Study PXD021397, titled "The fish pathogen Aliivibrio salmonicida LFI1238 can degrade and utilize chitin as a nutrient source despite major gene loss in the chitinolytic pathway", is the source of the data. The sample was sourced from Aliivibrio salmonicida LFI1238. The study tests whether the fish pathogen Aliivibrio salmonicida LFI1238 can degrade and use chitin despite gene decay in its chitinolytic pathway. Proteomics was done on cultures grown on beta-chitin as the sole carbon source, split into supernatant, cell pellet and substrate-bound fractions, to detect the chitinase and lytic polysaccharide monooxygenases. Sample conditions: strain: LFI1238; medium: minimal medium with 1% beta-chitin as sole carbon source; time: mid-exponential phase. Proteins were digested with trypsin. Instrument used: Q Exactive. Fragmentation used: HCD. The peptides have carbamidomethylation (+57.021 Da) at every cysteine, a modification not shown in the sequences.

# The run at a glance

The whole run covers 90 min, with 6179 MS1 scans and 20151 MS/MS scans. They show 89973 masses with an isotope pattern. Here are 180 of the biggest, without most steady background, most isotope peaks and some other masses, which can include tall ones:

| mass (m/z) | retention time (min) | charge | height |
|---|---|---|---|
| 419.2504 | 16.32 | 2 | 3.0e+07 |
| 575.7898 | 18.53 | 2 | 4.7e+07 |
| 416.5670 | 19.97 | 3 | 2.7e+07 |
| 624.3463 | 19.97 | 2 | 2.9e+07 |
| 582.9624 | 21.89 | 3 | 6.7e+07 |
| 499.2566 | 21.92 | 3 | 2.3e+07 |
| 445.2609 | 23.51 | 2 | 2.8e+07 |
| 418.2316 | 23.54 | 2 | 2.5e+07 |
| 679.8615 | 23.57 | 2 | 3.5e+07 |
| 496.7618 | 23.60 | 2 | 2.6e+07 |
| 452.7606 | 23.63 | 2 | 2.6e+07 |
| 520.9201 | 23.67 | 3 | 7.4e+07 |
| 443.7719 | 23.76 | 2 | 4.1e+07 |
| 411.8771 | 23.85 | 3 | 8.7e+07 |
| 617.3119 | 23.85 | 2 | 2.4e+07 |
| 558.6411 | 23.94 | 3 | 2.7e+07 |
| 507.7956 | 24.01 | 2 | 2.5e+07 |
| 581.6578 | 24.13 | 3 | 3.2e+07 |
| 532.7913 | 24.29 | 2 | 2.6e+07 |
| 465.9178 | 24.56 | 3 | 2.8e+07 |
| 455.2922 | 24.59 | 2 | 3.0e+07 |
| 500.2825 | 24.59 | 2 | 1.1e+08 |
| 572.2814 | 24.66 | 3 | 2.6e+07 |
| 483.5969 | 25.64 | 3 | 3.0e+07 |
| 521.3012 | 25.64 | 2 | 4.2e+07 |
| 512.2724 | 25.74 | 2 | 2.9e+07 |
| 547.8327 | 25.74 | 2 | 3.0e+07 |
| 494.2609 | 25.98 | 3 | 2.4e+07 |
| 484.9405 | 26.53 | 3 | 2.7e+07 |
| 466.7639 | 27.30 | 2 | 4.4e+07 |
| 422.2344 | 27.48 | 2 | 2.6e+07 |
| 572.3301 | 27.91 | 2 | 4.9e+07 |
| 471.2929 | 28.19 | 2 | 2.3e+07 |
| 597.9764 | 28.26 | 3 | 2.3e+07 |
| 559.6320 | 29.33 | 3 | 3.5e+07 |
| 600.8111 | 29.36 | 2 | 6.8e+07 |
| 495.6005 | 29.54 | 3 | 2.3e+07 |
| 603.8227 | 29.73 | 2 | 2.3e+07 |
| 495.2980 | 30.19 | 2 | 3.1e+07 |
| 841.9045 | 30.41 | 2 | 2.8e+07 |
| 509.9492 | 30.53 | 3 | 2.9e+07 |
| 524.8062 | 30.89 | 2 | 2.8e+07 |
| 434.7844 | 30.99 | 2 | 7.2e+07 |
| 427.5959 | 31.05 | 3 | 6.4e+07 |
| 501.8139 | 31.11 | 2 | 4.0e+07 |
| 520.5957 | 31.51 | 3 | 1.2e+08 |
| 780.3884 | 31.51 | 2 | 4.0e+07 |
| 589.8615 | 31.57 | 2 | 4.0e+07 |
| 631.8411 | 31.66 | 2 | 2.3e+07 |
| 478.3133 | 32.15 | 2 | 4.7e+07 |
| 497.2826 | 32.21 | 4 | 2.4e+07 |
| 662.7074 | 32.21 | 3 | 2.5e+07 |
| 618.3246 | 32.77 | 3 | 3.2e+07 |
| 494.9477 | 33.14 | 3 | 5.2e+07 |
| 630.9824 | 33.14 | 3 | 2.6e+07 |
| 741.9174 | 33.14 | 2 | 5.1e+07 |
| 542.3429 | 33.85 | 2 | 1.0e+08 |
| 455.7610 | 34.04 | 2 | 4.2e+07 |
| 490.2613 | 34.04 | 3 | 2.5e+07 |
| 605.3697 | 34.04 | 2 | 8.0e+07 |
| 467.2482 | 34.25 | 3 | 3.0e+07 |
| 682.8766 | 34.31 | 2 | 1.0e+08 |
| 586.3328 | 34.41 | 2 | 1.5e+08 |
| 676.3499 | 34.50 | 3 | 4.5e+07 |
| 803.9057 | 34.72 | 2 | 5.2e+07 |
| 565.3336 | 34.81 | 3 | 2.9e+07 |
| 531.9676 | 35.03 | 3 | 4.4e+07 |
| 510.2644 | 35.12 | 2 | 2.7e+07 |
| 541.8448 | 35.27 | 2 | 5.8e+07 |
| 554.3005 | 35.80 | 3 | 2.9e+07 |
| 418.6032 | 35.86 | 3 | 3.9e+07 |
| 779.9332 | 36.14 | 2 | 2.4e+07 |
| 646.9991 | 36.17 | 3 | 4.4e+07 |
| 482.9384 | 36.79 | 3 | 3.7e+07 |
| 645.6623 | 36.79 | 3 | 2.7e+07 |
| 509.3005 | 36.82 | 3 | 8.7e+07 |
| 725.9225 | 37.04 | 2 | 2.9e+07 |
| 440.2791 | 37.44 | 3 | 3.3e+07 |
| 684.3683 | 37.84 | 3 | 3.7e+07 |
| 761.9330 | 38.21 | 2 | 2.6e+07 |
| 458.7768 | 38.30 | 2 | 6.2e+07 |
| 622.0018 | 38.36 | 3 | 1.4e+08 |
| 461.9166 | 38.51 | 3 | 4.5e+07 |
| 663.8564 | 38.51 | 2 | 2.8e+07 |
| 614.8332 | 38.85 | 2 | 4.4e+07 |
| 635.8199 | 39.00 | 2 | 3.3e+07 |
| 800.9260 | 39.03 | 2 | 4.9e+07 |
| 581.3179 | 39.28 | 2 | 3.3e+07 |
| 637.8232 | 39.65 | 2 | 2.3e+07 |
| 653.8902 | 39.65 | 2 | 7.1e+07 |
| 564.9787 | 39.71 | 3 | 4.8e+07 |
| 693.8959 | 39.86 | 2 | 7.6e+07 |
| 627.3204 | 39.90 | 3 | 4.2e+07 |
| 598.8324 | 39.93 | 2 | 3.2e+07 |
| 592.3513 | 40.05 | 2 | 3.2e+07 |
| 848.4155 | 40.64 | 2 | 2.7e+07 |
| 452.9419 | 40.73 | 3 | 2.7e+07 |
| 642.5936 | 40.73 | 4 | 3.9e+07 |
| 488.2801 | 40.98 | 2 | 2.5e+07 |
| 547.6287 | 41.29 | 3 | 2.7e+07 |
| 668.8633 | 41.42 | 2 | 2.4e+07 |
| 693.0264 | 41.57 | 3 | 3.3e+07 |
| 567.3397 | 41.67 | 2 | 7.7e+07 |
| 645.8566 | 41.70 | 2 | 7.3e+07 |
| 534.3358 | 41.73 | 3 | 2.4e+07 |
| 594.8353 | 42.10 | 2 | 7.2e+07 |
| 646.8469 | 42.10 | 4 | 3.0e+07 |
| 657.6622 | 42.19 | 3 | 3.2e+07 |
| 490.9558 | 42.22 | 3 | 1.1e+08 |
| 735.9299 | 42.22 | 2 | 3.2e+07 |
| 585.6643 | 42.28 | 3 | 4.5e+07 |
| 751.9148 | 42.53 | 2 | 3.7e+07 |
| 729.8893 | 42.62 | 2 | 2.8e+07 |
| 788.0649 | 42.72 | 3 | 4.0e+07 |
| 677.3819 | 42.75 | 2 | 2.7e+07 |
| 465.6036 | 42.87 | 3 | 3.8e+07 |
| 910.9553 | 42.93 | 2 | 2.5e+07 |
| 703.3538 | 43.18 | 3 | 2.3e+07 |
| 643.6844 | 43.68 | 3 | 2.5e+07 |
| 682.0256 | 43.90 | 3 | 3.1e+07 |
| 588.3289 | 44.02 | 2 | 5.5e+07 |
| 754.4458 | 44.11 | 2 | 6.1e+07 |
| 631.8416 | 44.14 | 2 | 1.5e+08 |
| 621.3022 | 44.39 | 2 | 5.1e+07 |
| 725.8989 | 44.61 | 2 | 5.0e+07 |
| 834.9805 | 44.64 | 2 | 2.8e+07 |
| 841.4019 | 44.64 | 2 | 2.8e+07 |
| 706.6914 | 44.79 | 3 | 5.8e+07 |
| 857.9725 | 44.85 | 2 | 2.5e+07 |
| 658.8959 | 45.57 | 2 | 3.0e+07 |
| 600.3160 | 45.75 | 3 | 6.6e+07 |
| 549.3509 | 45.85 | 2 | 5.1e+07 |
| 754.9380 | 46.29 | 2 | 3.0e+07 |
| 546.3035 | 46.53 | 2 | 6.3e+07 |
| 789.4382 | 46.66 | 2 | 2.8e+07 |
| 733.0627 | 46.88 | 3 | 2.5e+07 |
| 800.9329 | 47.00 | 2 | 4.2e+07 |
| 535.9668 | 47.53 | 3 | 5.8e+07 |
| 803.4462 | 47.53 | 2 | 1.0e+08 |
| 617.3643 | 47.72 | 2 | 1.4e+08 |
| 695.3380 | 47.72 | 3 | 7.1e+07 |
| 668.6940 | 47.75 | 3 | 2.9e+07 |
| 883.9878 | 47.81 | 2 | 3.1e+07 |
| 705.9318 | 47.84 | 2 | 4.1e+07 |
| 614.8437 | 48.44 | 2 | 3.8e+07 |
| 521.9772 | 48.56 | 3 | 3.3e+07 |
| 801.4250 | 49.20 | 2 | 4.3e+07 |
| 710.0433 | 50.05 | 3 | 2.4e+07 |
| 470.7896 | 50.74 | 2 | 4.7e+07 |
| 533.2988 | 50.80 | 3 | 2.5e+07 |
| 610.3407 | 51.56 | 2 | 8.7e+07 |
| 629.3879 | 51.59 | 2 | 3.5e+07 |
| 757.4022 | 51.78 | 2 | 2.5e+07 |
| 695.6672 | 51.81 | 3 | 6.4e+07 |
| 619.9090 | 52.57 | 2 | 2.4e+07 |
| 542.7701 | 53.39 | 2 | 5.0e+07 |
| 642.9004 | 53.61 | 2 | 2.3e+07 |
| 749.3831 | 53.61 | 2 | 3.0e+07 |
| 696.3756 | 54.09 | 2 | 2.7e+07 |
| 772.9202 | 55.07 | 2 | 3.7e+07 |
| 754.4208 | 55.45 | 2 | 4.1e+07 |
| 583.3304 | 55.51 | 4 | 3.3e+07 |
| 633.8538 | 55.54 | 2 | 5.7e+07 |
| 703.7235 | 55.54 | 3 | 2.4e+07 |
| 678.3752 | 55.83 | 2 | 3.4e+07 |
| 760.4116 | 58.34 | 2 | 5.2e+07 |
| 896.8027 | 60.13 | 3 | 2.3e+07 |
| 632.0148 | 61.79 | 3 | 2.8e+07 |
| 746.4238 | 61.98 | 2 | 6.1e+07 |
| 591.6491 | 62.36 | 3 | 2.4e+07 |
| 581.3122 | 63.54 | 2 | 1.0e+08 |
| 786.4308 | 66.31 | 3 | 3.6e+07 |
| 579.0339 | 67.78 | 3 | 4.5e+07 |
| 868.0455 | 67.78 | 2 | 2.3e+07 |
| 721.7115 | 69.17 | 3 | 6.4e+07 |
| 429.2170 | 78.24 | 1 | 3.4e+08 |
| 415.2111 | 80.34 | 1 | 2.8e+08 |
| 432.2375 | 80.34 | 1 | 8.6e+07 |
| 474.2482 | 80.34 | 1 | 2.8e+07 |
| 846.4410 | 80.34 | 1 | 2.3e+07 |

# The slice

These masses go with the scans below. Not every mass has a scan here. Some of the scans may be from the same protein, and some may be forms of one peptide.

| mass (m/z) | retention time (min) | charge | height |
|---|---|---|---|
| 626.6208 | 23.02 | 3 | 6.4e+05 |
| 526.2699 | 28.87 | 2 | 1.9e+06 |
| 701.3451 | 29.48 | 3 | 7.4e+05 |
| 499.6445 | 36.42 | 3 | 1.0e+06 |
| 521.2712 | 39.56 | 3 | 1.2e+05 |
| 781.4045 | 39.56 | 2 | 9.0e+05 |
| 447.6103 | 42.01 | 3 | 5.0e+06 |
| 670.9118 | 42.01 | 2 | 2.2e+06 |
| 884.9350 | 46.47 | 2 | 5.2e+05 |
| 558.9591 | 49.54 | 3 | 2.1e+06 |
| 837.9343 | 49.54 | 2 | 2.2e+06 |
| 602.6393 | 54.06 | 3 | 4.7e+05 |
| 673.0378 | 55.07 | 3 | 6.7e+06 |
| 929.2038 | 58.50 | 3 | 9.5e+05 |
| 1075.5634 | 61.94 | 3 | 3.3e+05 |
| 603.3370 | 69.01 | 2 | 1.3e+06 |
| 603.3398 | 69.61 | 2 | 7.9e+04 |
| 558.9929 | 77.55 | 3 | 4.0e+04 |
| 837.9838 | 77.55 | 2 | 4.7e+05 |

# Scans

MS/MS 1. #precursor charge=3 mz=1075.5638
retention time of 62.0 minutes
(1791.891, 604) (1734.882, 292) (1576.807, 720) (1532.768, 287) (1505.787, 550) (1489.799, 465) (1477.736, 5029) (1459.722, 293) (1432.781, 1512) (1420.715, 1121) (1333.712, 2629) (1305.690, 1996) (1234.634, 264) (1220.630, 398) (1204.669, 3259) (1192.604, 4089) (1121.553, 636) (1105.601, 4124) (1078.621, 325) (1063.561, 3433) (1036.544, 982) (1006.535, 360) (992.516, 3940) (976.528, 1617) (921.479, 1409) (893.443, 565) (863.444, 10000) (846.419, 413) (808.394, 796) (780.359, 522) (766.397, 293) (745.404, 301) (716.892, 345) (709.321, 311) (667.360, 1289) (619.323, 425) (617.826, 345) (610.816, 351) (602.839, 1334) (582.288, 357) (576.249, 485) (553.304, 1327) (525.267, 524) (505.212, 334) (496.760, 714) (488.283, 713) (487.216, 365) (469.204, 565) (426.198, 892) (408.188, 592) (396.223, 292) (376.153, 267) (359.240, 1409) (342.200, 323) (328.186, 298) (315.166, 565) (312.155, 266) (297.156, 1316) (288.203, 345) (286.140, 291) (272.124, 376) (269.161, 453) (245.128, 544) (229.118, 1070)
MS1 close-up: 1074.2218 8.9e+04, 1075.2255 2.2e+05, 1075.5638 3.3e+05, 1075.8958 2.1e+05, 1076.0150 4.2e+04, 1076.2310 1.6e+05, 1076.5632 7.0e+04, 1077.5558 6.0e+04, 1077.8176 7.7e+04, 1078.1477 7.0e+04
Candidate sequences: unidentified

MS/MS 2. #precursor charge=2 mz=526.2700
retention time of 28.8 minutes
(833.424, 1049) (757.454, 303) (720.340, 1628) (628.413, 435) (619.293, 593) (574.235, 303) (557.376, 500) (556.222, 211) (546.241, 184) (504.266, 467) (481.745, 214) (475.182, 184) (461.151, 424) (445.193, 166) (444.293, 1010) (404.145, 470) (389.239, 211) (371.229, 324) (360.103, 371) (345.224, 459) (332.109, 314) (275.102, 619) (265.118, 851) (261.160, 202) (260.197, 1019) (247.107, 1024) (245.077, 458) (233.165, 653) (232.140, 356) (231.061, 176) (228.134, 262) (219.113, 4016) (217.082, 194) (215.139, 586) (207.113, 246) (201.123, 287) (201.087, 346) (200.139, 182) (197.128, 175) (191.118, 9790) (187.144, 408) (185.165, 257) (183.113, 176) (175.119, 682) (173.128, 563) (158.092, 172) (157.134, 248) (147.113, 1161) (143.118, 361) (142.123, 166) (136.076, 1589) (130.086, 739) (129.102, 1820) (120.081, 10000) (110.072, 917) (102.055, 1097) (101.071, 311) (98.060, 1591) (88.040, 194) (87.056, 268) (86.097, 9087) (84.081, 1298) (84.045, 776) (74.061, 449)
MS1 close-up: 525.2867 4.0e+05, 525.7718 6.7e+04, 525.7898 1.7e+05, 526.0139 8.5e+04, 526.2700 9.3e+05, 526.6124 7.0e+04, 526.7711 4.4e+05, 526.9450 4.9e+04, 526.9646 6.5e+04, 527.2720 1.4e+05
Candidate sequences:
- AFLTDDELK [99%]
Protein: Chloramphenicol acetyltransferase (VSAL_II0206, B6EQI7)
Interpreted peaks:
ion	m/z
imm T	74.061
imm E-H2O	84.045
imm K-NH3	84.081
imm L/I	86.097
imm D	88.040
imm E	102.055
imm F	120.081
y1-H2O	129.102
y1-NH3	130.086
y1	147.113
int(LT-CO)	187.144
a2	191.118
int(LT-H2O)	197.128
int(LT)	215.139
int(TD)	217.082
b2	219.113
int(DD)	231.061
int(FL-CO)	233.165
int(DE)	245.077
y2	260.197
int(FL)	261.160
int(TDD)	332.109
int(DDE)	360.103
y3-H2O	371.229
y3	389.239
int(LTDD)	445.193
int(TDDE)	461.151
y8-H2O^2+	481.745
y4	504.266
y5	619.293
y6	720.340
y7	833.424

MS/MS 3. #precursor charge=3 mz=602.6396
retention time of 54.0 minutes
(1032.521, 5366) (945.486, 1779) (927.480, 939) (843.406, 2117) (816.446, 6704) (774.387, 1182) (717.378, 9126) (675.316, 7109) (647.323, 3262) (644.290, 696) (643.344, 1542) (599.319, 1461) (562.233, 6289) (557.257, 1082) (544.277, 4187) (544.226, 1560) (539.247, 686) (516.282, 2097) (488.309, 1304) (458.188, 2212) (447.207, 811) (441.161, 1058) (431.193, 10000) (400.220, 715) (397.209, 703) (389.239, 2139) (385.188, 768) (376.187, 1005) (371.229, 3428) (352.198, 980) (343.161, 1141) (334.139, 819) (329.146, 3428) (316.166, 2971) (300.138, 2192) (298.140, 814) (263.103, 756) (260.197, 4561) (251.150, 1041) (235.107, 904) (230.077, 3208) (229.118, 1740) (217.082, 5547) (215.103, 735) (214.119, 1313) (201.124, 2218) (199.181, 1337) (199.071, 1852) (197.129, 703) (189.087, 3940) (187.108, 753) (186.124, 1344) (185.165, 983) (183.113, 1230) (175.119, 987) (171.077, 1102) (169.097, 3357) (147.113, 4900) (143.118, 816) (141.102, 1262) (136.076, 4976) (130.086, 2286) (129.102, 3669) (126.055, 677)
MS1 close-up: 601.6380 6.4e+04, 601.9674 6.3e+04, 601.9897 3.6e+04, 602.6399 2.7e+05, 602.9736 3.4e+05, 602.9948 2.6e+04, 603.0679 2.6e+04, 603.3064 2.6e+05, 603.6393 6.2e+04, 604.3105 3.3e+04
Candidate sequences:
- MPAFDIVSEVDNVELK [99%]
Protein: Nucleotide-binding protein VSAL_I1728 (VSAL_I1728, B6EN03)
Interpreted peaks:
ion	m/z
y1-H2O	129.102
y1-NH3	130.086
int(PA-CO)	141.102
y1	147.113
int(PA)	169.097
int(NV-CO)	186.124
int(VS)	187.108
int(SE-CO)	189.087
int(SE-H2O)	199.071
int(DI-CO)	201.124
int(NV)	214.119
int(VD)	215.103
int(SE)	217.082
int(DI)	229.118
int(DN)	230.077
int(FD-CO)	235.107
y2	260.197
int(FD)	263.103
b3	300.138
int(PAF)	316.166
int(VDN)	329.146
int(AFD)	334.139
int(NVE)	343.161
y3-H2O	371.229
int(FDI)	376.187
y3	389.239
int(PAFD)	431.193
b4	447.207
int(EVDN)	458.188
y4	488.309
b5-H2O	544.226
int(PAFDI)	544.277
b5	562.233
int(PAFDIV)	643.344
a6	647.323
b6	675.316
y6	717.378
b7	774.387
y7	816.446
b8-H2O	843.406
y8-H2O	927.480
y8	945.486
y9	1032.521

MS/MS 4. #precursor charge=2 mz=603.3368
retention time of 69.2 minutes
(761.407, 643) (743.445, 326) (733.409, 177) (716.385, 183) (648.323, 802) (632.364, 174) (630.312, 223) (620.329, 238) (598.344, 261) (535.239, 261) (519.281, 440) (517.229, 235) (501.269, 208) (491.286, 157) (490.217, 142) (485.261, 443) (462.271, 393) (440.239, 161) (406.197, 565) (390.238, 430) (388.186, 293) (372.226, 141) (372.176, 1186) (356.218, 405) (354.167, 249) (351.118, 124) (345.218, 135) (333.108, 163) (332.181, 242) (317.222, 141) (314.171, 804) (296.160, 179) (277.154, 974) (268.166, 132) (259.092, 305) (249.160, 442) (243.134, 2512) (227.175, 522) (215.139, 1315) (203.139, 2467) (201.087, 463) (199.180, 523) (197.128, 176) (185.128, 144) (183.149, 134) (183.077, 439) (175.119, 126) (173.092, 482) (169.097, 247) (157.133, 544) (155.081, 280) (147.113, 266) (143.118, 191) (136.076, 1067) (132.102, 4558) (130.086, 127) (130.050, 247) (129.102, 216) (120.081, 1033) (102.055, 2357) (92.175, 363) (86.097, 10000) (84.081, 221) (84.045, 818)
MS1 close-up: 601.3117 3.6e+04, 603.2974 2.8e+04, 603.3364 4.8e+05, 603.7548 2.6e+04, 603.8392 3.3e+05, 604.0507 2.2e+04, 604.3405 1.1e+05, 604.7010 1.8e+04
Candidate sequences:
- LEELYLIEAL [99%]
Protein: Chloramphenicol acetyltransferase (VSAL_II0206, B6EQI7)
Interpreted peaks:
ion	m/z
imm E-H2O	84.045
imm L/I	86.097
imm E	102.055
y1	132.102
imm Y	136.076
int(EA-CO)	173.092
int(EA-H2O)	183.077
y2-H2O	185.128
int(LI-CO)	199.180
int(EA)	201.087
y2	203.139
a2	215.139
int(LI)	227.175
b2	243.134
int(LY-CO)	249.160
int(EE)	259.092
int(LY)	277.154
y3-H2O	314.171
y3	332.181
b3-H2O	354.167
int(LIE)	356.218
b3	372.176
int(ELY-H2O)	388.186
int(LYL)	390.238
int(ELY)	406.197
b4	485.261
int(ELYL)	519.281
int(EELY)	535.239
a5	620.329
b5-H2O	630.312
b5	648.323
a6	733.409
b6	761.407

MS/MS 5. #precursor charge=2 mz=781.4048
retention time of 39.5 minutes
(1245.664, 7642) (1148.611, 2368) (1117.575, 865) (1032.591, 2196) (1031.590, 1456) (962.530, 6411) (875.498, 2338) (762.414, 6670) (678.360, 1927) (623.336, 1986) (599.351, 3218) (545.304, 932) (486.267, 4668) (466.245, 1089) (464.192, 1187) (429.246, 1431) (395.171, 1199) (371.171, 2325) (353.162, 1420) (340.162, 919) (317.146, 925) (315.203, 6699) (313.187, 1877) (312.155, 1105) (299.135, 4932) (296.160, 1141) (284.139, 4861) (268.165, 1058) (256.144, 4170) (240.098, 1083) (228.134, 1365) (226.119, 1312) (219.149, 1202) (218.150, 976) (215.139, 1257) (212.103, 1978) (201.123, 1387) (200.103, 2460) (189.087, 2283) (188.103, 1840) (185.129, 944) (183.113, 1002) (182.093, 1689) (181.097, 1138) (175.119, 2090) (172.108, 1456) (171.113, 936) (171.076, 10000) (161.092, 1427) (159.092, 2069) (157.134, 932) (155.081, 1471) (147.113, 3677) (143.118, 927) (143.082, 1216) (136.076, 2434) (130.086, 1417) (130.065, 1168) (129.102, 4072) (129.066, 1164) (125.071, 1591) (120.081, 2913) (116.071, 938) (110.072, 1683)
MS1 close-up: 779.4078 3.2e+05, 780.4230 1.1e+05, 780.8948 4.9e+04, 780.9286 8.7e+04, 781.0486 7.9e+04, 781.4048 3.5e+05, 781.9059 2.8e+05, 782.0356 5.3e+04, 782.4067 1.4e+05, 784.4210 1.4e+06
Candidate sequences:
- STQPWSIYLGNPAK [99%]
Protein: Chloramphenicol acetyltransferase (VSAL_II0206, B6EQI7)
Interpreted peaks:
ion	m/z
y1-H2O	129.102
y1-NH3	130.086
imm Y	136.076
int(LG-CO)	143.118
y1	147.113
imm W	159.092
a2	161.092
b2-H2O	171.076
int(LG)	171.113
b2	189.087
y2-NH3	201.123
int(NP)	212.103
y2	218.150
int(QP)	226.119
int(PW-CO)	256.144
int(PW)	284.139
b3-H2O	299.135
y3	315.203
b3	317.146
int(GNPA)	340.162
int(PWS-H2O)	353.162
int(PWS)	371.171
y4	429.246
y5	486.267
y6	599.351
y11^2+	623.336
y12-H2O^2+	678.360
y7	762.414
y8	875.498
y9	962.530
y10	1148.611
y11	1245.664

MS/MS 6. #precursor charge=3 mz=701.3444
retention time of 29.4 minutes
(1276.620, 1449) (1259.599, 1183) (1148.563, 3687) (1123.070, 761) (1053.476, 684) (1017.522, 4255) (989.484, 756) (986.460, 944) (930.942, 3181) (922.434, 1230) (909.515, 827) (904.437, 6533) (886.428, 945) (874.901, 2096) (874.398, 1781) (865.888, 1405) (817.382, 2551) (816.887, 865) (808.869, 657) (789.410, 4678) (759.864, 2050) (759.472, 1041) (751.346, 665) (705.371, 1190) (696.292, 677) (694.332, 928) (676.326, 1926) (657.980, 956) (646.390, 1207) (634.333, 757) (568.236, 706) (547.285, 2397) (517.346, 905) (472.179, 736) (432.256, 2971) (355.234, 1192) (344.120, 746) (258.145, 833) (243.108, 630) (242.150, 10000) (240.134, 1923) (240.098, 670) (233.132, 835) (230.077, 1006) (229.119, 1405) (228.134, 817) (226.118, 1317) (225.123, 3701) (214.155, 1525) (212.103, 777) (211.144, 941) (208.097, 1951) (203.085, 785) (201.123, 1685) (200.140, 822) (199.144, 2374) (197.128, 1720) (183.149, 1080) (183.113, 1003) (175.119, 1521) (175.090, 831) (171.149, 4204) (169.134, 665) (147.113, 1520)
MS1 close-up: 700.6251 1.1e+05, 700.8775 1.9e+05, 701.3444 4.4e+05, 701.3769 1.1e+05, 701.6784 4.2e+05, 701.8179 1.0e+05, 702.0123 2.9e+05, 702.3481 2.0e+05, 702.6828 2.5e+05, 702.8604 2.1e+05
Candidate sequences: no reliable match

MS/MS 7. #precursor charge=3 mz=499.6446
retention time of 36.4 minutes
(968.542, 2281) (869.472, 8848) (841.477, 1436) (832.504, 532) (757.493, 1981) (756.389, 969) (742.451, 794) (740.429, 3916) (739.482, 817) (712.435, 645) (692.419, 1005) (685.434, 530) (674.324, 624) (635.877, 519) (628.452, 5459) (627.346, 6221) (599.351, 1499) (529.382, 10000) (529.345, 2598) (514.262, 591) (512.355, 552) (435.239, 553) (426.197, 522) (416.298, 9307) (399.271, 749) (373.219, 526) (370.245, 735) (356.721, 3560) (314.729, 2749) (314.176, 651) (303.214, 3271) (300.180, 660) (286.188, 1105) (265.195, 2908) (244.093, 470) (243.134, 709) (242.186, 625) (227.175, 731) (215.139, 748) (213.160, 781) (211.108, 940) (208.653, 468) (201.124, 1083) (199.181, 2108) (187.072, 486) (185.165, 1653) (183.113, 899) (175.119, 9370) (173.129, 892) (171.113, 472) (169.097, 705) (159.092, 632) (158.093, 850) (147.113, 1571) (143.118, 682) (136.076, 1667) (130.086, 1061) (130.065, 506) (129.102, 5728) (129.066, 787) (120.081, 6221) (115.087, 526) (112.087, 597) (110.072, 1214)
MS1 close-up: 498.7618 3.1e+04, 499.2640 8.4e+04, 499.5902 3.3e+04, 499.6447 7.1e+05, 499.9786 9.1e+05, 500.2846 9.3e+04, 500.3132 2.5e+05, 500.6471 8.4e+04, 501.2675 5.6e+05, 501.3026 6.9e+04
Candidate sequences:
- LLRDELEVLLKR [99%]
Protein: Transcription elongation factor GreA (greA, B6END3)
Interpreted peaks:
ion	m/z
imm R-NH3	112.087
y1-NH3	158.093
y1	175.119
int(VL-CO)	185.165
a2	199.181
y3^2+	208.653
int(VL)	213.160
int(EL-CO)	215.139
b2	227.175
int(LK)	242.186
int(EL)	243.134
y4^2+	265.195
y2-NH3	286.188
y2	303.214
b5^2+	314.176
y5^2+	314.729
y6-H2O^2+	370.245
y3-NH3	399.271
y3	416.298
b7^2+	435.239
y4-NH3	512.355
int(LRDE)	514.262
y4	529.382
a5	599.351
b5	627.346
y5	628.452
y10^2+	635.877
y11^2+	692.419
a6	712.435
y6-H2O	739.482
b6	740.429
y6	757.493
a7	841.477
b7	869.472
b8	968.542

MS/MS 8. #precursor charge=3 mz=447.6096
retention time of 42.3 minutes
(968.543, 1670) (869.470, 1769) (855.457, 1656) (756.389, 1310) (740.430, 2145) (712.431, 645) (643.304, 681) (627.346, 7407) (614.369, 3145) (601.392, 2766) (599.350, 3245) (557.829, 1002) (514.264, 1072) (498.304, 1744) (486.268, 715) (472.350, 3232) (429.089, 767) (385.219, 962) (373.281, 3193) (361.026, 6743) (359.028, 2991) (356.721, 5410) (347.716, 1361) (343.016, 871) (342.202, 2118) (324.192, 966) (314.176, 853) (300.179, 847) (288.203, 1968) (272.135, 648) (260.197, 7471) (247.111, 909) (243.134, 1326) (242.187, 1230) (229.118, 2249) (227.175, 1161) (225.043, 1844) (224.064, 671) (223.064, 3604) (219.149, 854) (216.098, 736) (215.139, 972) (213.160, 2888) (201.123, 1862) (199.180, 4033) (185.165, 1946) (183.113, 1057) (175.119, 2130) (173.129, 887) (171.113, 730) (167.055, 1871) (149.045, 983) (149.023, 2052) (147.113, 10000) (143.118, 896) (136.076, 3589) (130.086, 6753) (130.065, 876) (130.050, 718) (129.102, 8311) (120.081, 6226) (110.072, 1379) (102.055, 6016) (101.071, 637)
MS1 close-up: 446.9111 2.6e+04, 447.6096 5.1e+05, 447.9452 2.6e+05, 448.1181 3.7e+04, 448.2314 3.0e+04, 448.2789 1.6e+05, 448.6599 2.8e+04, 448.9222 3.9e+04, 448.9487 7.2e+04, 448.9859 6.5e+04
Compared with scan 7, this peptide measures about 156.11 Da lighter. The peaks in common include scan 7's b2, b5, b5^2+, b6, b7 and b8. Moved by the same mass: that scan's y2 to 147.113 (y1 here), y3 to 260.197 (y2 here), y4 to 373.281 (y3 here), y5 to 472.350 (y4 here), y6 to 601.392 (y5 here).
Candidate sequences:
- LLRDELEVLLK [99%]
Protein: Transcription elongation factor GreA (greA, B6END3)
Interpreted peaks:
ion	m/z
imm E	102.055
y1-H2O	129.102
y1-NH3	130.086
y1	147.113
a2	199.180
b2	227.175
y2-H2O	242.187
y2	260.197
b5^2+	314.176
int(LEV-H2O)	324.192
int(LEV)	342.202
y3	373.281
int(LRD)	385.219
y4	472.350
b4	498.304
int(LRDE)	514.264
y9^2+	557.829
a5	599.350
y5	601.392
y10^2+	614.369
b5	627.346
a6	712.431
b6	740.430
b7	869.470
b8	968.543

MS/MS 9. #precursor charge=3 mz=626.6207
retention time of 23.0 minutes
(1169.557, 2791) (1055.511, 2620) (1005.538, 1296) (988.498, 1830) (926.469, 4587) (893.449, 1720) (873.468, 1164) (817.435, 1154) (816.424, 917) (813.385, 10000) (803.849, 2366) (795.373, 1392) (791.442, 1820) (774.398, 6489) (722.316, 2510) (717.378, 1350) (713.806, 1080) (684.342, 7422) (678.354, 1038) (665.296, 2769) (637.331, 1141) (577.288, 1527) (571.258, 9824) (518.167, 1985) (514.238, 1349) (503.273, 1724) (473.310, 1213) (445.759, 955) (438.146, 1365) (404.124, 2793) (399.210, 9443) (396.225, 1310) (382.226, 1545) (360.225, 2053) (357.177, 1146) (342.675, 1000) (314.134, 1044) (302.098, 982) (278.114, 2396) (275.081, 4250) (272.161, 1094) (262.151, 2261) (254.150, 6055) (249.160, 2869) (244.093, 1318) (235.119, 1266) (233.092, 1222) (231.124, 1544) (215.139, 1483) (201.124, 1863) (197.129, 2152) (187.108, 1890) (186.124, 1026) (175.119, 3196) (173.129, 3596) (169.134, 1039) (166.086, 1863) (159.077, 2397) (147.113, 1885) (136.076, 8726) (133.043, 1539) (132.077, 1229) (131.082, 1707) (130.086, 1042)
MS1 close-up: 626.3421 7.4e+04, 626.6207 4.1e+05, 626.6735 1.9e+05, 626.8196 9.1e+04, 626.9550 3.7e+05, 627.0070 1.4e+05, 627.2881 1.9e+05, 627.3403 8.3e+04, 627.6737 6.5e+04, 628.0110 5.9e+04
Candidate sequences:
- ASIYNCNEIELGDHSR [99%]
Protein: Chloramphenicol acetyltransferase (VSAL_II0206, B6EQI7)
Interpreted peaks:
ion	m/z
a2	131.082
imm C(cam)	133.043
imm Y	136.076
b2	159.077
int(SI-CO)	173.129
y1	175.119
int(SI)	201.124
int(NE)	244.093
b3-H2O	254.150
y2	262.151
b3	272.161
int(NC)	275.081
int(YN)	278.114
y6^2+	342.675
int(NEI)	357.177
y3	399.210
int(CNE)	404.124
int(YNC)	438.146
y4	514.238
int(NCNE)	518.167
y5	571.258
y11^2+	665.296
y6	684.342
y12-NH3^2+	713.806
y12^2+	722.316
y7-H2O	795.373
y13^2+	803.849
y7	813.385
y8	926.469
y9	1055.511
y10	1169.557

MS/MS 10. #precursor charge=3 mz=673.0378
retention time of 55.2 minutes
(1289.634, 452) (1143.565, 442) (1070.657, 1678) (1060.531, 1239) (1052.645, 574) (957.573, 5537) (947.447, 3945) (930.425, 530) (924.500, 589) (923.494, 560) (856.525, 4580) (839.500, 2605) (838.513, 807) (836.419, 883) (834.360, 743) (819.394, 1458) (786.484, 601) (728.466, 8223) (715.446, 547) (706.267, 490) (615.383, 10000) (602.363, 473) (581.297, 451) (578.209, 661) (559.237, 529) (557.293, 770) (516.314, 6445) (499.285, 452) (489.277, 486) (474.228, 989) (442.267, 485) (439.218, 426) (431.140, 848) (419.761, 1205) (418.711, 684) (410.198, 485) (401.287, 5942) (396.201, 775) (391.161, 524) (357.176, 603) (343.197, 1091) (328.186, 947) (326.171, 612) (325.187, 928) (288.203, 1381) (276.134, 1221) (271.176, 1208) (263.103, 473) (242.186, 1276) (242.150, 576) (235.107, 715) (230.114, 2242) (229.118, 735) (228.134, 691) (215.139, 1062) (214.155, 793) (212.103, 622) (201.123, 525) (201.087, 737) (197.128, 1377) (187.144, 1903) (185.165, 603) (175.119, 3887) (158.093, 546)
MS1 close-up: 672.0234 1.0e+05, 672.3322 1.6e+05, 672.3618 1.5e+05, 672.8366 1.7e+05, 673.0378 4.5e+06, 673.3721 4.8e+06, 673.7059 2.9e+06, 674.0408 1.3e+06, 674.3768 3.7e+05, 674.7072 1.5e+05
Candidate sequences:
- IKAEDDFQLTQLVDILR [99%]
Protein: Nucleotide-binding protein VSAL_I1728 (VSAL_I1728, B6EN03)
Interpreted peaks:
ion	m/z
y1-NH3	158.093
y1	175.119
int(LT-CO)	187.144
int(LT-H2O)	197.128
int(AE)	201.087
int(DI-CO)	201.123
int(TQ-H2O)	212.103
int(QL-CO)	214.155
int(LT)	215.139
int(DI)	229.118
int(TQ)	230.114
int(DF-CO)	235.107
int(QL)	242.150
b2	242.186
int(DF)	263.103
y2-NH3	271.176
int(FQ)	276.134
y2	288.203
int(QLT-H2O)	325.187
int(LVD)	328.186
int(QLT)	343.197
int(DFQ)	391.161
y3	401.287
b7^2+	410.198
y7-H2O^2+	419.761
int(AEDD)	431.140
b4	442.267
b8^2+	474.228
y4-NH3	499.285
y4	516.314
b5	557.293
b10^2+	581.297
y5	615.383
y6	728.466
b7	819.394
y7-H2O	838.513
y7-NH3	839.500
y7	856.525
b8-NH3	930.425
b8	947.447
y8	957.573
y9-H2O	1052.645
b9	1060.531
y9	1070.657
b10-H2O	1143.565
b11	1289.634
Looks chimeric with: GVGENFLASDQLALLNVTR/3 at m/z 673.03, with y4 489.277, y5 602.363, y6 715.446, y7 786.484

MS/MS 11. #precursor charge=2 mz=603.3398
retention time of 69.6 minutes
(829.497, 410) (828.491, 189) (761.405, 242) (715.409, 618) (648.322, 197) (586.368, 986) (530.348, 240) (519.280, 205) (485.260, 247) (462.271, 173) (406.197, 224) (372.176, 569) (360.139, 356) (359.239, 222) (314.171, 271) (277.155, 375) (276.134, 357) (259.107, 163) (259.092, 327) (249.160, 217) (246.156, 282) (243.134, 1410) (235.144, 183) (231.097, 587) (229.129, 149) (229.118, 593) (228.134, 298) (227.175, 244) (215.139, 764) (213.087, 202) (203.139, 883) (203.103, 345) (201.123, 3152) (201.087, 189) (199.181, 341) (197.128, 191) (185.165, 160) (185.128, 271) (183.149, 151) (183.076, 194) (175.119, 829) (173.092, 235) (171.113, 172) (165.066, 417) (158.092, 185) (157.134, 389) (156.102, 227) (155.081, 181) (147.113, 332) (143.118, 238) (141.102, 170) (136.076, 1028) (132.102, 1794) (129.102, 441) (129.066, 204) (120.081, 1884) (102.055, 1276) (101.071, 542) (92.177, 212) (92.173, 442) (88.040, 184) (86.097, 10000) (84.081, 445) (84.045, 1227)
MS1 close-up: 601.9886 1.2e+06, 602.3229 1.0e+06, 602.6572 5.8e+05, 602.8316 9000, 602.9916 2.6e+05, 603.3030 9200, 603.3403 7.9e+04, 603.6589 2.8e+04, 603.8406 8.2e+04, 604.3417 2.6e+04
The same precursor as scan 4 and at about the same time. The peaks in common include scan 4's b2, b3, b4, b5, b6, y1 and y2.
Candidate sequences:
- LEELYLIEAL [99%]
Protein: Chloramphenicol acetyltransferase (VSAL_II0206, B6EQI7)
Interpreted peaks:
ion	m/z
imm E-H2O	84.045
imm L/I	86.097
imm E	102.055
y1	132.102
imm Y	136.076
int(EA-CO)	173.092
int(EA-H2O)	183.076
y2-H2O	185.128
int(LI-CO)	199.181
int(EA)	201.087
y2	203.139
a2	215.139
int(LI)	227.175
int(EE-CO)	231.097
b2	243.134
int(LY-CO)	249.160
int(EE)	259.092
int(LY)	277.155
y3-H2O	314.171
b3	372.176
int(ELY)	406.197
b4	485.260
int(ELYL)	519.280
b5	648.322
b6	761.405
Looks chimeric with: DITEEFQILEGGLLAR/3 at m/z 601.99, with y1 175.119, b2 229.118, y2 246.156, y3 359.239, y6 586.368, y7 715.409, y8 828.491

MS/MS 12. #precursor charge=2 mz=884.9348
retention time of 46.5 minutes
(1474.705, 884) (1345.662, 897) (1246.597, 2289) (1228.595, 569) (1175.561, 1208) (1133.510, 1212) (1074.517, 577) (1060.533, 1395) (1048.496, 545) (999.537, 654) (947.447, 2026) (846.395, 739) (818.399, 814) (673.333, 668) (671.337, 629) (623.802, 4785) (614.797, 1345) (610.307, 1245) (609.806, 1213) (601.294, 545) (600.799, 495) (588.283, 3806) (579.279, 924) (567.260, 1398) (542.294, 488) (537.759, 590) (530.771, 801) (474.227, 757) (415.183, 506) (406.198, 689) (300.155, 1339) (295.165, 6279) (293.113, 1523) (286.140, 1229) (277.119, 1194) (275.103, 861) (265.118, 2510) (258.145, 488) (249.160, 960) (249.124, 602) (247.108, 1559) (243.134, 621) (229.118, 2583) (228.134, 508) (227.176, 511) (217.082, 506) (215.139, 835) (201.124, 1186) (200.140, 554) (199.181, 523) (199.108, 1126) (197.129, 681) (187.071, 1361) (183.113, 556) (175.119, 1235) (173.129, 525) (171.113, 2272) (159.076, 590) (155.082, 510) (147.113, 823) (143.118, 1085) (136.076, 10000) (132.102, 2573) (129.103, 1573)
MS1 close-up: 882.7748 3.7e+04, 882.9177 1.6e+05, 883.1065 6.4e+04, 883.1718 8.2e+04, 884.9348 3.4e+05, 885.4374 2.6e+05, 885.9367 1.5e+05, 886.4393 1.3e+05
Candidate sequences:
- TPGGTKEFEIDAVEYI [99%]
Protein: Transcription elongation factor GreA (greA, B6END3)
Interpreted peaks:
ion	m/z
y1	132.102
imm Y	136.076
int(PG)	155.082
int(GT)	159.076
a2	171.113
int(DA)	187.071
b2	199.108
int(ID-CO)	201.124
int(EI-CO)	215.139
a3	228.134
int(ID)	229.118
int(EI)	243.134
int(EF-CO)	249.124
int(KE)	258.145
int(EY-CO)	265.118
int(EY-H2O)	275.103
int(EF)	277.119
int(DAV)	286.140
int(EY)	293.113
y2	295.165
int(IDA)	300.155
y3-H2O	406.198
int(DAVE)	415.183
b9^2+	474.227
b10^2+	530.771
b6	542.294
b11-H2O^2+	579.279
b11^2+	588.283
b12-H2O^2+	614.797
b12^2+	623.802
b7	671.337
b13^2+	673.333
b8	818.399
b9	947.447
b10	1060.533
b11	1175.561
b12-H2O	1228.595
b12	1246.597
b13	1345.662
b14	1474.705

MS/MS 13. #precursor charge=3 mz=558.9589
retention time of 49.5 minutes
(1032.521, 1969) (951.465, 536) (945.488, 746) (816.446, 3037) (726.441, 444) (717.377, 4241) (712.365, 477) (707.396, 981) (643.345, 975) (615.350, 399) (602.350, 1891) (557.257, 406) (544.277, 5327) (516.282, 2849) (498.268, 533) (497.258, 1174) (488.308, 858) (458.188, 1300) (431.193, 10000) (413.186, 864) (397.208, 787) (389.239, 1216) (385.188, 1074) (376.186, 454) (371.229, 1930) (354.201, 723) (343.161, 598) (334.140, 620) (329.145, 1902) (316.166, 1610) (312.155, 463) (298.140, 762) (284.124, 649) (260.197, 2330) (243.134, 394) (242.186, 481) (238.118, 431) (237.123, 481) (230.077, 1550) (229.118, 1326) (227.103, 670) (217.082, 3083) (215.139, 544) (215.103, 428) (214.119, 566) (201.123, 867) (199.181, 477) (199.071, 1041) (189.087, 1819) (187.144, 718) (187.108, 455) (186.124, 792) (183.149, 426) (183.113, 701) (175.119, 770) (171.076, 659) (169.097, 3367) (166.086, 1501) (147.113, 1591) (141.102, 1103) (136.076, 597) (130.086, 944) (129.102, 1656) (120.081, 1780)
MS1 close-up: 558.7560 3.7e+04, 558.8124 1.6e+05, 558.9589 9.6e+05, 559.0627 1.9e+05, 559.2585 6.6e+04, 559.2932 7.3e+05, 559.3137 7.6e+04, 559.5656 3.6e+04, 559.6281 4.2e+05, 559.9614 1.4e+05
Against scan 3, this peptide measures about 131.04 Da lighter. Recurring here: that scan's y1, y2, y3, y4, y6, y7, y8 and y9. Moved by the same mass: scan 3's b3 to 169.097 (b2 here), b4 to 316.166 (b3 here), b5 to 431.193 (b4 here), b6 to 544.277 (b5 here), b7 to 643.345 (b6 here).
Candidate sequences:
- PAFDIVSEVDNVELK [99%]
Protein: Nucleotide-binding protein VSAL_I1728 (VSAL_I1728, B6EN03)
Interpreted peaks:
ion	m/z
imm F	120.081
y1-H2O	129.102
y1-NH3	130.086
a2	141.102
y1	147.113
b2	169.097
int(NV-CO)	186.124
int(VS)	187.108
int(SE-CO)	189.087
int(SE-H2O)	199.071
int(DI-CO)	201.123
int(NV)	214.119
int(VD)	215.103
int(EL-CO)	215.139
int(SE)	217.082
int(DI)	229.118
int(DN)	230.077
int(EL)	243.134
y2	260.197
b3	316.166
int(VDN)	329.145
int(AFD)	334.140
int(NVE)	343.161
y3-H2O	371.229
int(FDI)	376.186
y3	389.239
b4-H2O	413.186
b4	431.193
int(EVDN)	458.188
y4	488.308
a5	516.282
b5	544.277
y5	602.350
a6	615.350
b6	643.345
b7-H2O	712.365
y6	717.377
y7	816.446
y8	945.488
y9	1032.521
Looks chimeric with: LKELELIDTIIDEPLGGAHR/4 at m/z 558.81, with y1 175.119, b2 242.186, y5 497.258, y7 707.396, b6 726.441, y9 951.465

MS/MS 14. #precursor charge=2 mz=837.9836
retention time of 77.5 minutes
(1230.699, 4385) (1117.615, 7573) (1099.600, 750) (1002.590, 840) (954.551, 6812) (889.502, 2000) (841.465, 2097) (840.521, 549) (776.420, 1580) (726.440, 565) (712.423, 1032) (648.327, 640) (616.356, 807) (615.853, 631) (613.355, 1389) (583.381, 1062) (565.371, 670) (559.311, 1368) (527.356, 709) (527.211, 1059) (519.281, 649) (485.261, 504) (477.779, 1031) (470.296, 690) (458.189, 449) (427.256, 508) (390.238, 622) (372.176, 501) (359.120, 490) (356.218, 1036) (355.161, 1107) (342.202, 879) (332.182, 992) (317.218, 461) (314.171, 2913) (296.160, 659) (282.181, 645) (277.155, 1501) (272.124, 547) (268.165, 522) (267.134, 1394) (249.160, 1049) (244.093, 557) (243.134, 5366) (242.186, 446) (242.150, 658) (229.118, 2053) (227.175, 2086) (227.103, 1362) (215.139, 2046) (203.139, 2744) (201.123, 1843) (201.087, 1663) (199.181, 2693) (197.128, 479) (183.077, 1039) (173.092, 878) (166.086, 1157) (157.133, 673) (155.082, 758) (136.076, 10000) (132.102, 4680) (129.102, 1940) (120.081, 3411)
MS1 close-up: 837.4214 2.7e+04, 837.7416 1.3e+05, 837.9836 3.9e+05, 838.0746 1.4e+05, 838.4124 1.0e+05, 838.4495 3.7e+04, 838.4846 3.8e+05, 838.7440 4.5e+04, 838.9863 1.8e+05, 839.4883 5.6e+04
Relative to scan 11, the neutral mass is about 469.29 Da heavier. Shared peaks include that scan's y1 and y2. Moved by the same mass: that scan's b2 to 712.423 (b6 here), b3 to 841.465 (b7 here), b4 to 954.551 (b8 here), b5 to 1117.615 (b9 here), b6 to 1230.699 (b10 here).
Candidate sequences:
- DLLKLEELYLIEAL [99%]
Protein: Chloramphenicol acetyltransferase (VSAL_II0206, B6EQI7)
Interpreted peaks:
ion	m/z
y1	132.102
imm Y	136.076
int(EA-CO)	173.092
int(EA-H2O)	183.077
int(LL-CO)	199.181
int(EA)	201.087
a2	201.123
y2	203.139
int(LE-CO)	215.139
int(LL)	227.175
b2	229.118
int(LK)	242.186
int(LE)	243.134
int(LY-CO)	249.160
int(LY)	277.155
y3-H2O	314.171
y3	332.182
b3	342.202
int(LIE)	356.218
int(LEE)	372.176
int(LYL)	390.238
y4-H2O	427.256
b4	470.296
b8^2+	477.779
int(LEEL)	485.261
int(ELYL)	519.281
b9^2+	559.311
b5-H2O	565.371
b5	583.381
b10^2+	615.853
b10^2+ M+1	616.356
b6	712.423
b7	841.465
b8	954.551
b9-H2O	1099.600
b9	1117.615
b10	1230.699

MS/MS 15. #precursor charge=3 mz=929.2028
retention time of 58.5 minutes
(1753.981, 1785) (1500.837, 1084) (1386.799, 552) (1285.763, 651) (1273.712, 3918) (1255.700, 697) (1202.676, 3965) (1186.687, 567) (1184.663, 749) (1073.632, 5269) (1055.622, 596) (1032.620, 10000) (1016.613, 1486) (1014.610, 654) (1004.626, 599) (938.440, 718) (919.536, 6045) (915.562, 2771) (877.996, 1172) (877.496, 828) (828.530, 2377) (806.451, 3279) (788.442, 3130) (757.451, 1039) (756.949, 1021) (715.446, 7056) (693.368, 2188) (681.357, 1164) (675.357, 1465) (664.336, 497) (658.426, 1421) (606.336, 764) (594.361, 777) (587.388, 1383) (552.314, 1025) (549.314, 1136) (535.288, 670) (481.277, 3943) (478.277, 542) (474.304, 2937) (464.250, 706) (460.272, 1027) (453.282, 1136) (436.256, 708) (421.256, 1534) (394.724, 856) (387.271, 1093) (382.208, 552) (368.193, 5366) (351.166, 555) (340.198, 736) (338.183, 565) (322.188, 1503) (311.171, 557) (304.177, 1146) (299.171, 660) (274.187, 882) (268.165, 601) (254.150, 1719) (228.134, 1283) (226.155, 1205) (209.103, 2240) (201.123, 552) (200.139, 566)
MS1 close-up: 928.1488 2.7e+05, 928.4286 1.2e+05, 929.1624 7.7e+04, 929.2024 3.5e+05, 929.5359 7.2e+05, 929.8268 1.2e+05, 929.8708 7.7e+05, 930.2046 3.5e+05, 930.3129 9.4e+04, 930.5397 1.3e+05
Candidate sequences:
- HAIVGAGSIILPGVNLAEGTSIGALSLVR [99%]
Protein: Chloramphenicol acetyltransferase (VSAL_II0206, B6EQI7)
Interpreted peaks:
ion	m/z
int(NL-CO)	200.139
int(SI)	201.123
b2	209.103
int(NL)	228.134
int(PGV)	254.150
int(LPG)	268.165
y2	274.187
int(NLA)	299.171
b3-H2O	304.177
b3	322.188
b8-H2O^2+	338.183
int(PGVN)	368.193
y3	387.271
b9-H2O^2+	394.724
b4	421.256
b10^2+	460.272
y4	474.304
b5	478.277
int(PGVNL)	481.277
b6	549.314
int(PGVNLA)	552.314
y5	587.388
b7	606.336
y6	658.426
b8-H2O	675.357
b8	693.368
y7	715.446
b16^2+	756.949
b16^2+ M+1	757.451
b9-H2O	788.442
b9	806.451
y8	828.530
y18^2+	877.496
y18^2+ M+1	877.996
y9	915.562
b10	919.536
a11	1004.626
b11-H2O	1014.610
y10	1016.613
b11	1032.620
y11-H2O	1055.622
y11	1073.632
y12-H2O	1184.663
b13	1186.687
y12	1202.676
y13-H2O	1255.700
y13	1273.712
b14	1285.763
y14	1386.799
y15	1500.837
y18	1753.981

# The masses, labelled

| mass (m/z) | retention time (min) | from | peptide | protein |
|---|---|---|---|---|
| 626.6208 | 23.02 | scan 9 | ASIYNCNEIELGDHSR | Chloramphenicol acetyltransferase (B6EQI7) |
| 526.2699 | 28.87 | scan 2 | AFLTDDELK | Chloramphenicol acetyltransferase (B6EQI7) |
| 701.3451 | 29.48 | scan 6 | unknown | - |
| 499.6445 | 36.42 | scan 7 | LLRDELEVLLKR | greA |
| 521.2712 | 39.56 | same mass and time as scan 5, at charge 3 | STQPWSIYLGNPAK | Chloramphenicol acetyltransferase (B6EQI7) |
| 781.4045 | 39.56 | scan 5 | STQPWSIYLGNPAK | Chloramphenicol acetyltransferase (B6EQI7) |
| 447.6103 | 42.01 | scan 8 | LLRDELEVLLK | greA |
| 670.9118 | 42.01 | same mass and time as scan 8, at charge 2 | LLRDELEVLLK | greA |
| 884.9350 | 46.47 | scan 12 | TPGGTKEFEIDAVEYI | greA |
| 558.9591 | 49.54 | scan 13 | PAFDIVSEVDNVELK | VSAL_I1728 |
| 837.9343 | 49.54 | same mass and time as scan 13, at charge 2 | PAFDIVSEVDNVELK | VSAL_I1728 |
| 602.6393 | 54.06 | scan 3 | MPAFDIVSEVDNVELK | VSAL_I1728 |
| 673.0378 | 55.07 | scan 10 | IKAEDDFQLTQLVDILR | VSAL_I1728 |
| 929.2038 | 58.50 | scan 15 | HAIVGAGSIILPGVNLAEGTSIGALSLVR | Chloramphenicol acetyltransferase (B6EQI7) |
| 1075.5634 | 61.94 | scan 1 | unknown | - |
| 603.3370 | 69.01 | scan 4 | LEELYLIEAL | Chloramphenicol acetyltransferase (B6EQI7) |
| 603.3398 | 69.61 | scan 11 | LEELYLIEAL | Chloramphenicol acetyltransferase (B6EQI7) |
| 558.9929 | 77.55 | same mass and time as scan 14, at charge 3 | DLLKLEELYLIEAL | Chloramphenicol acetyltransferase (B6EQI7) |
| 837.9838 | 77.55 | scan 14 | DLLKLEELYLIEAL | Chloramphenicol acetyltransferase (B6EQI7) |

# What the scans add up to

- Scans 2, 4, 5, 9, 11, 14 and 15: 6 peptides of Chloramphenicol acetyltransferase (VSAL_II0206, B6EQI7). These scans cover residues 2-10, 27-42, 122-150, 152-165 and 173-186 of its 186 residues.
- Scans 3, 10 and 13: 3 peptides of Nucleotide-binding protein VSAL_I1728 (VSAL_I1728, B6EN03). These scans cover residues 1-16 and 48-64 of its 160 residues.
- Scans 7, 8 and 12: 3 peptides of Transcription elongation factor GreA (greA, B6END3). These scans cover residues 13-24 and 142-157 of its 157 residues.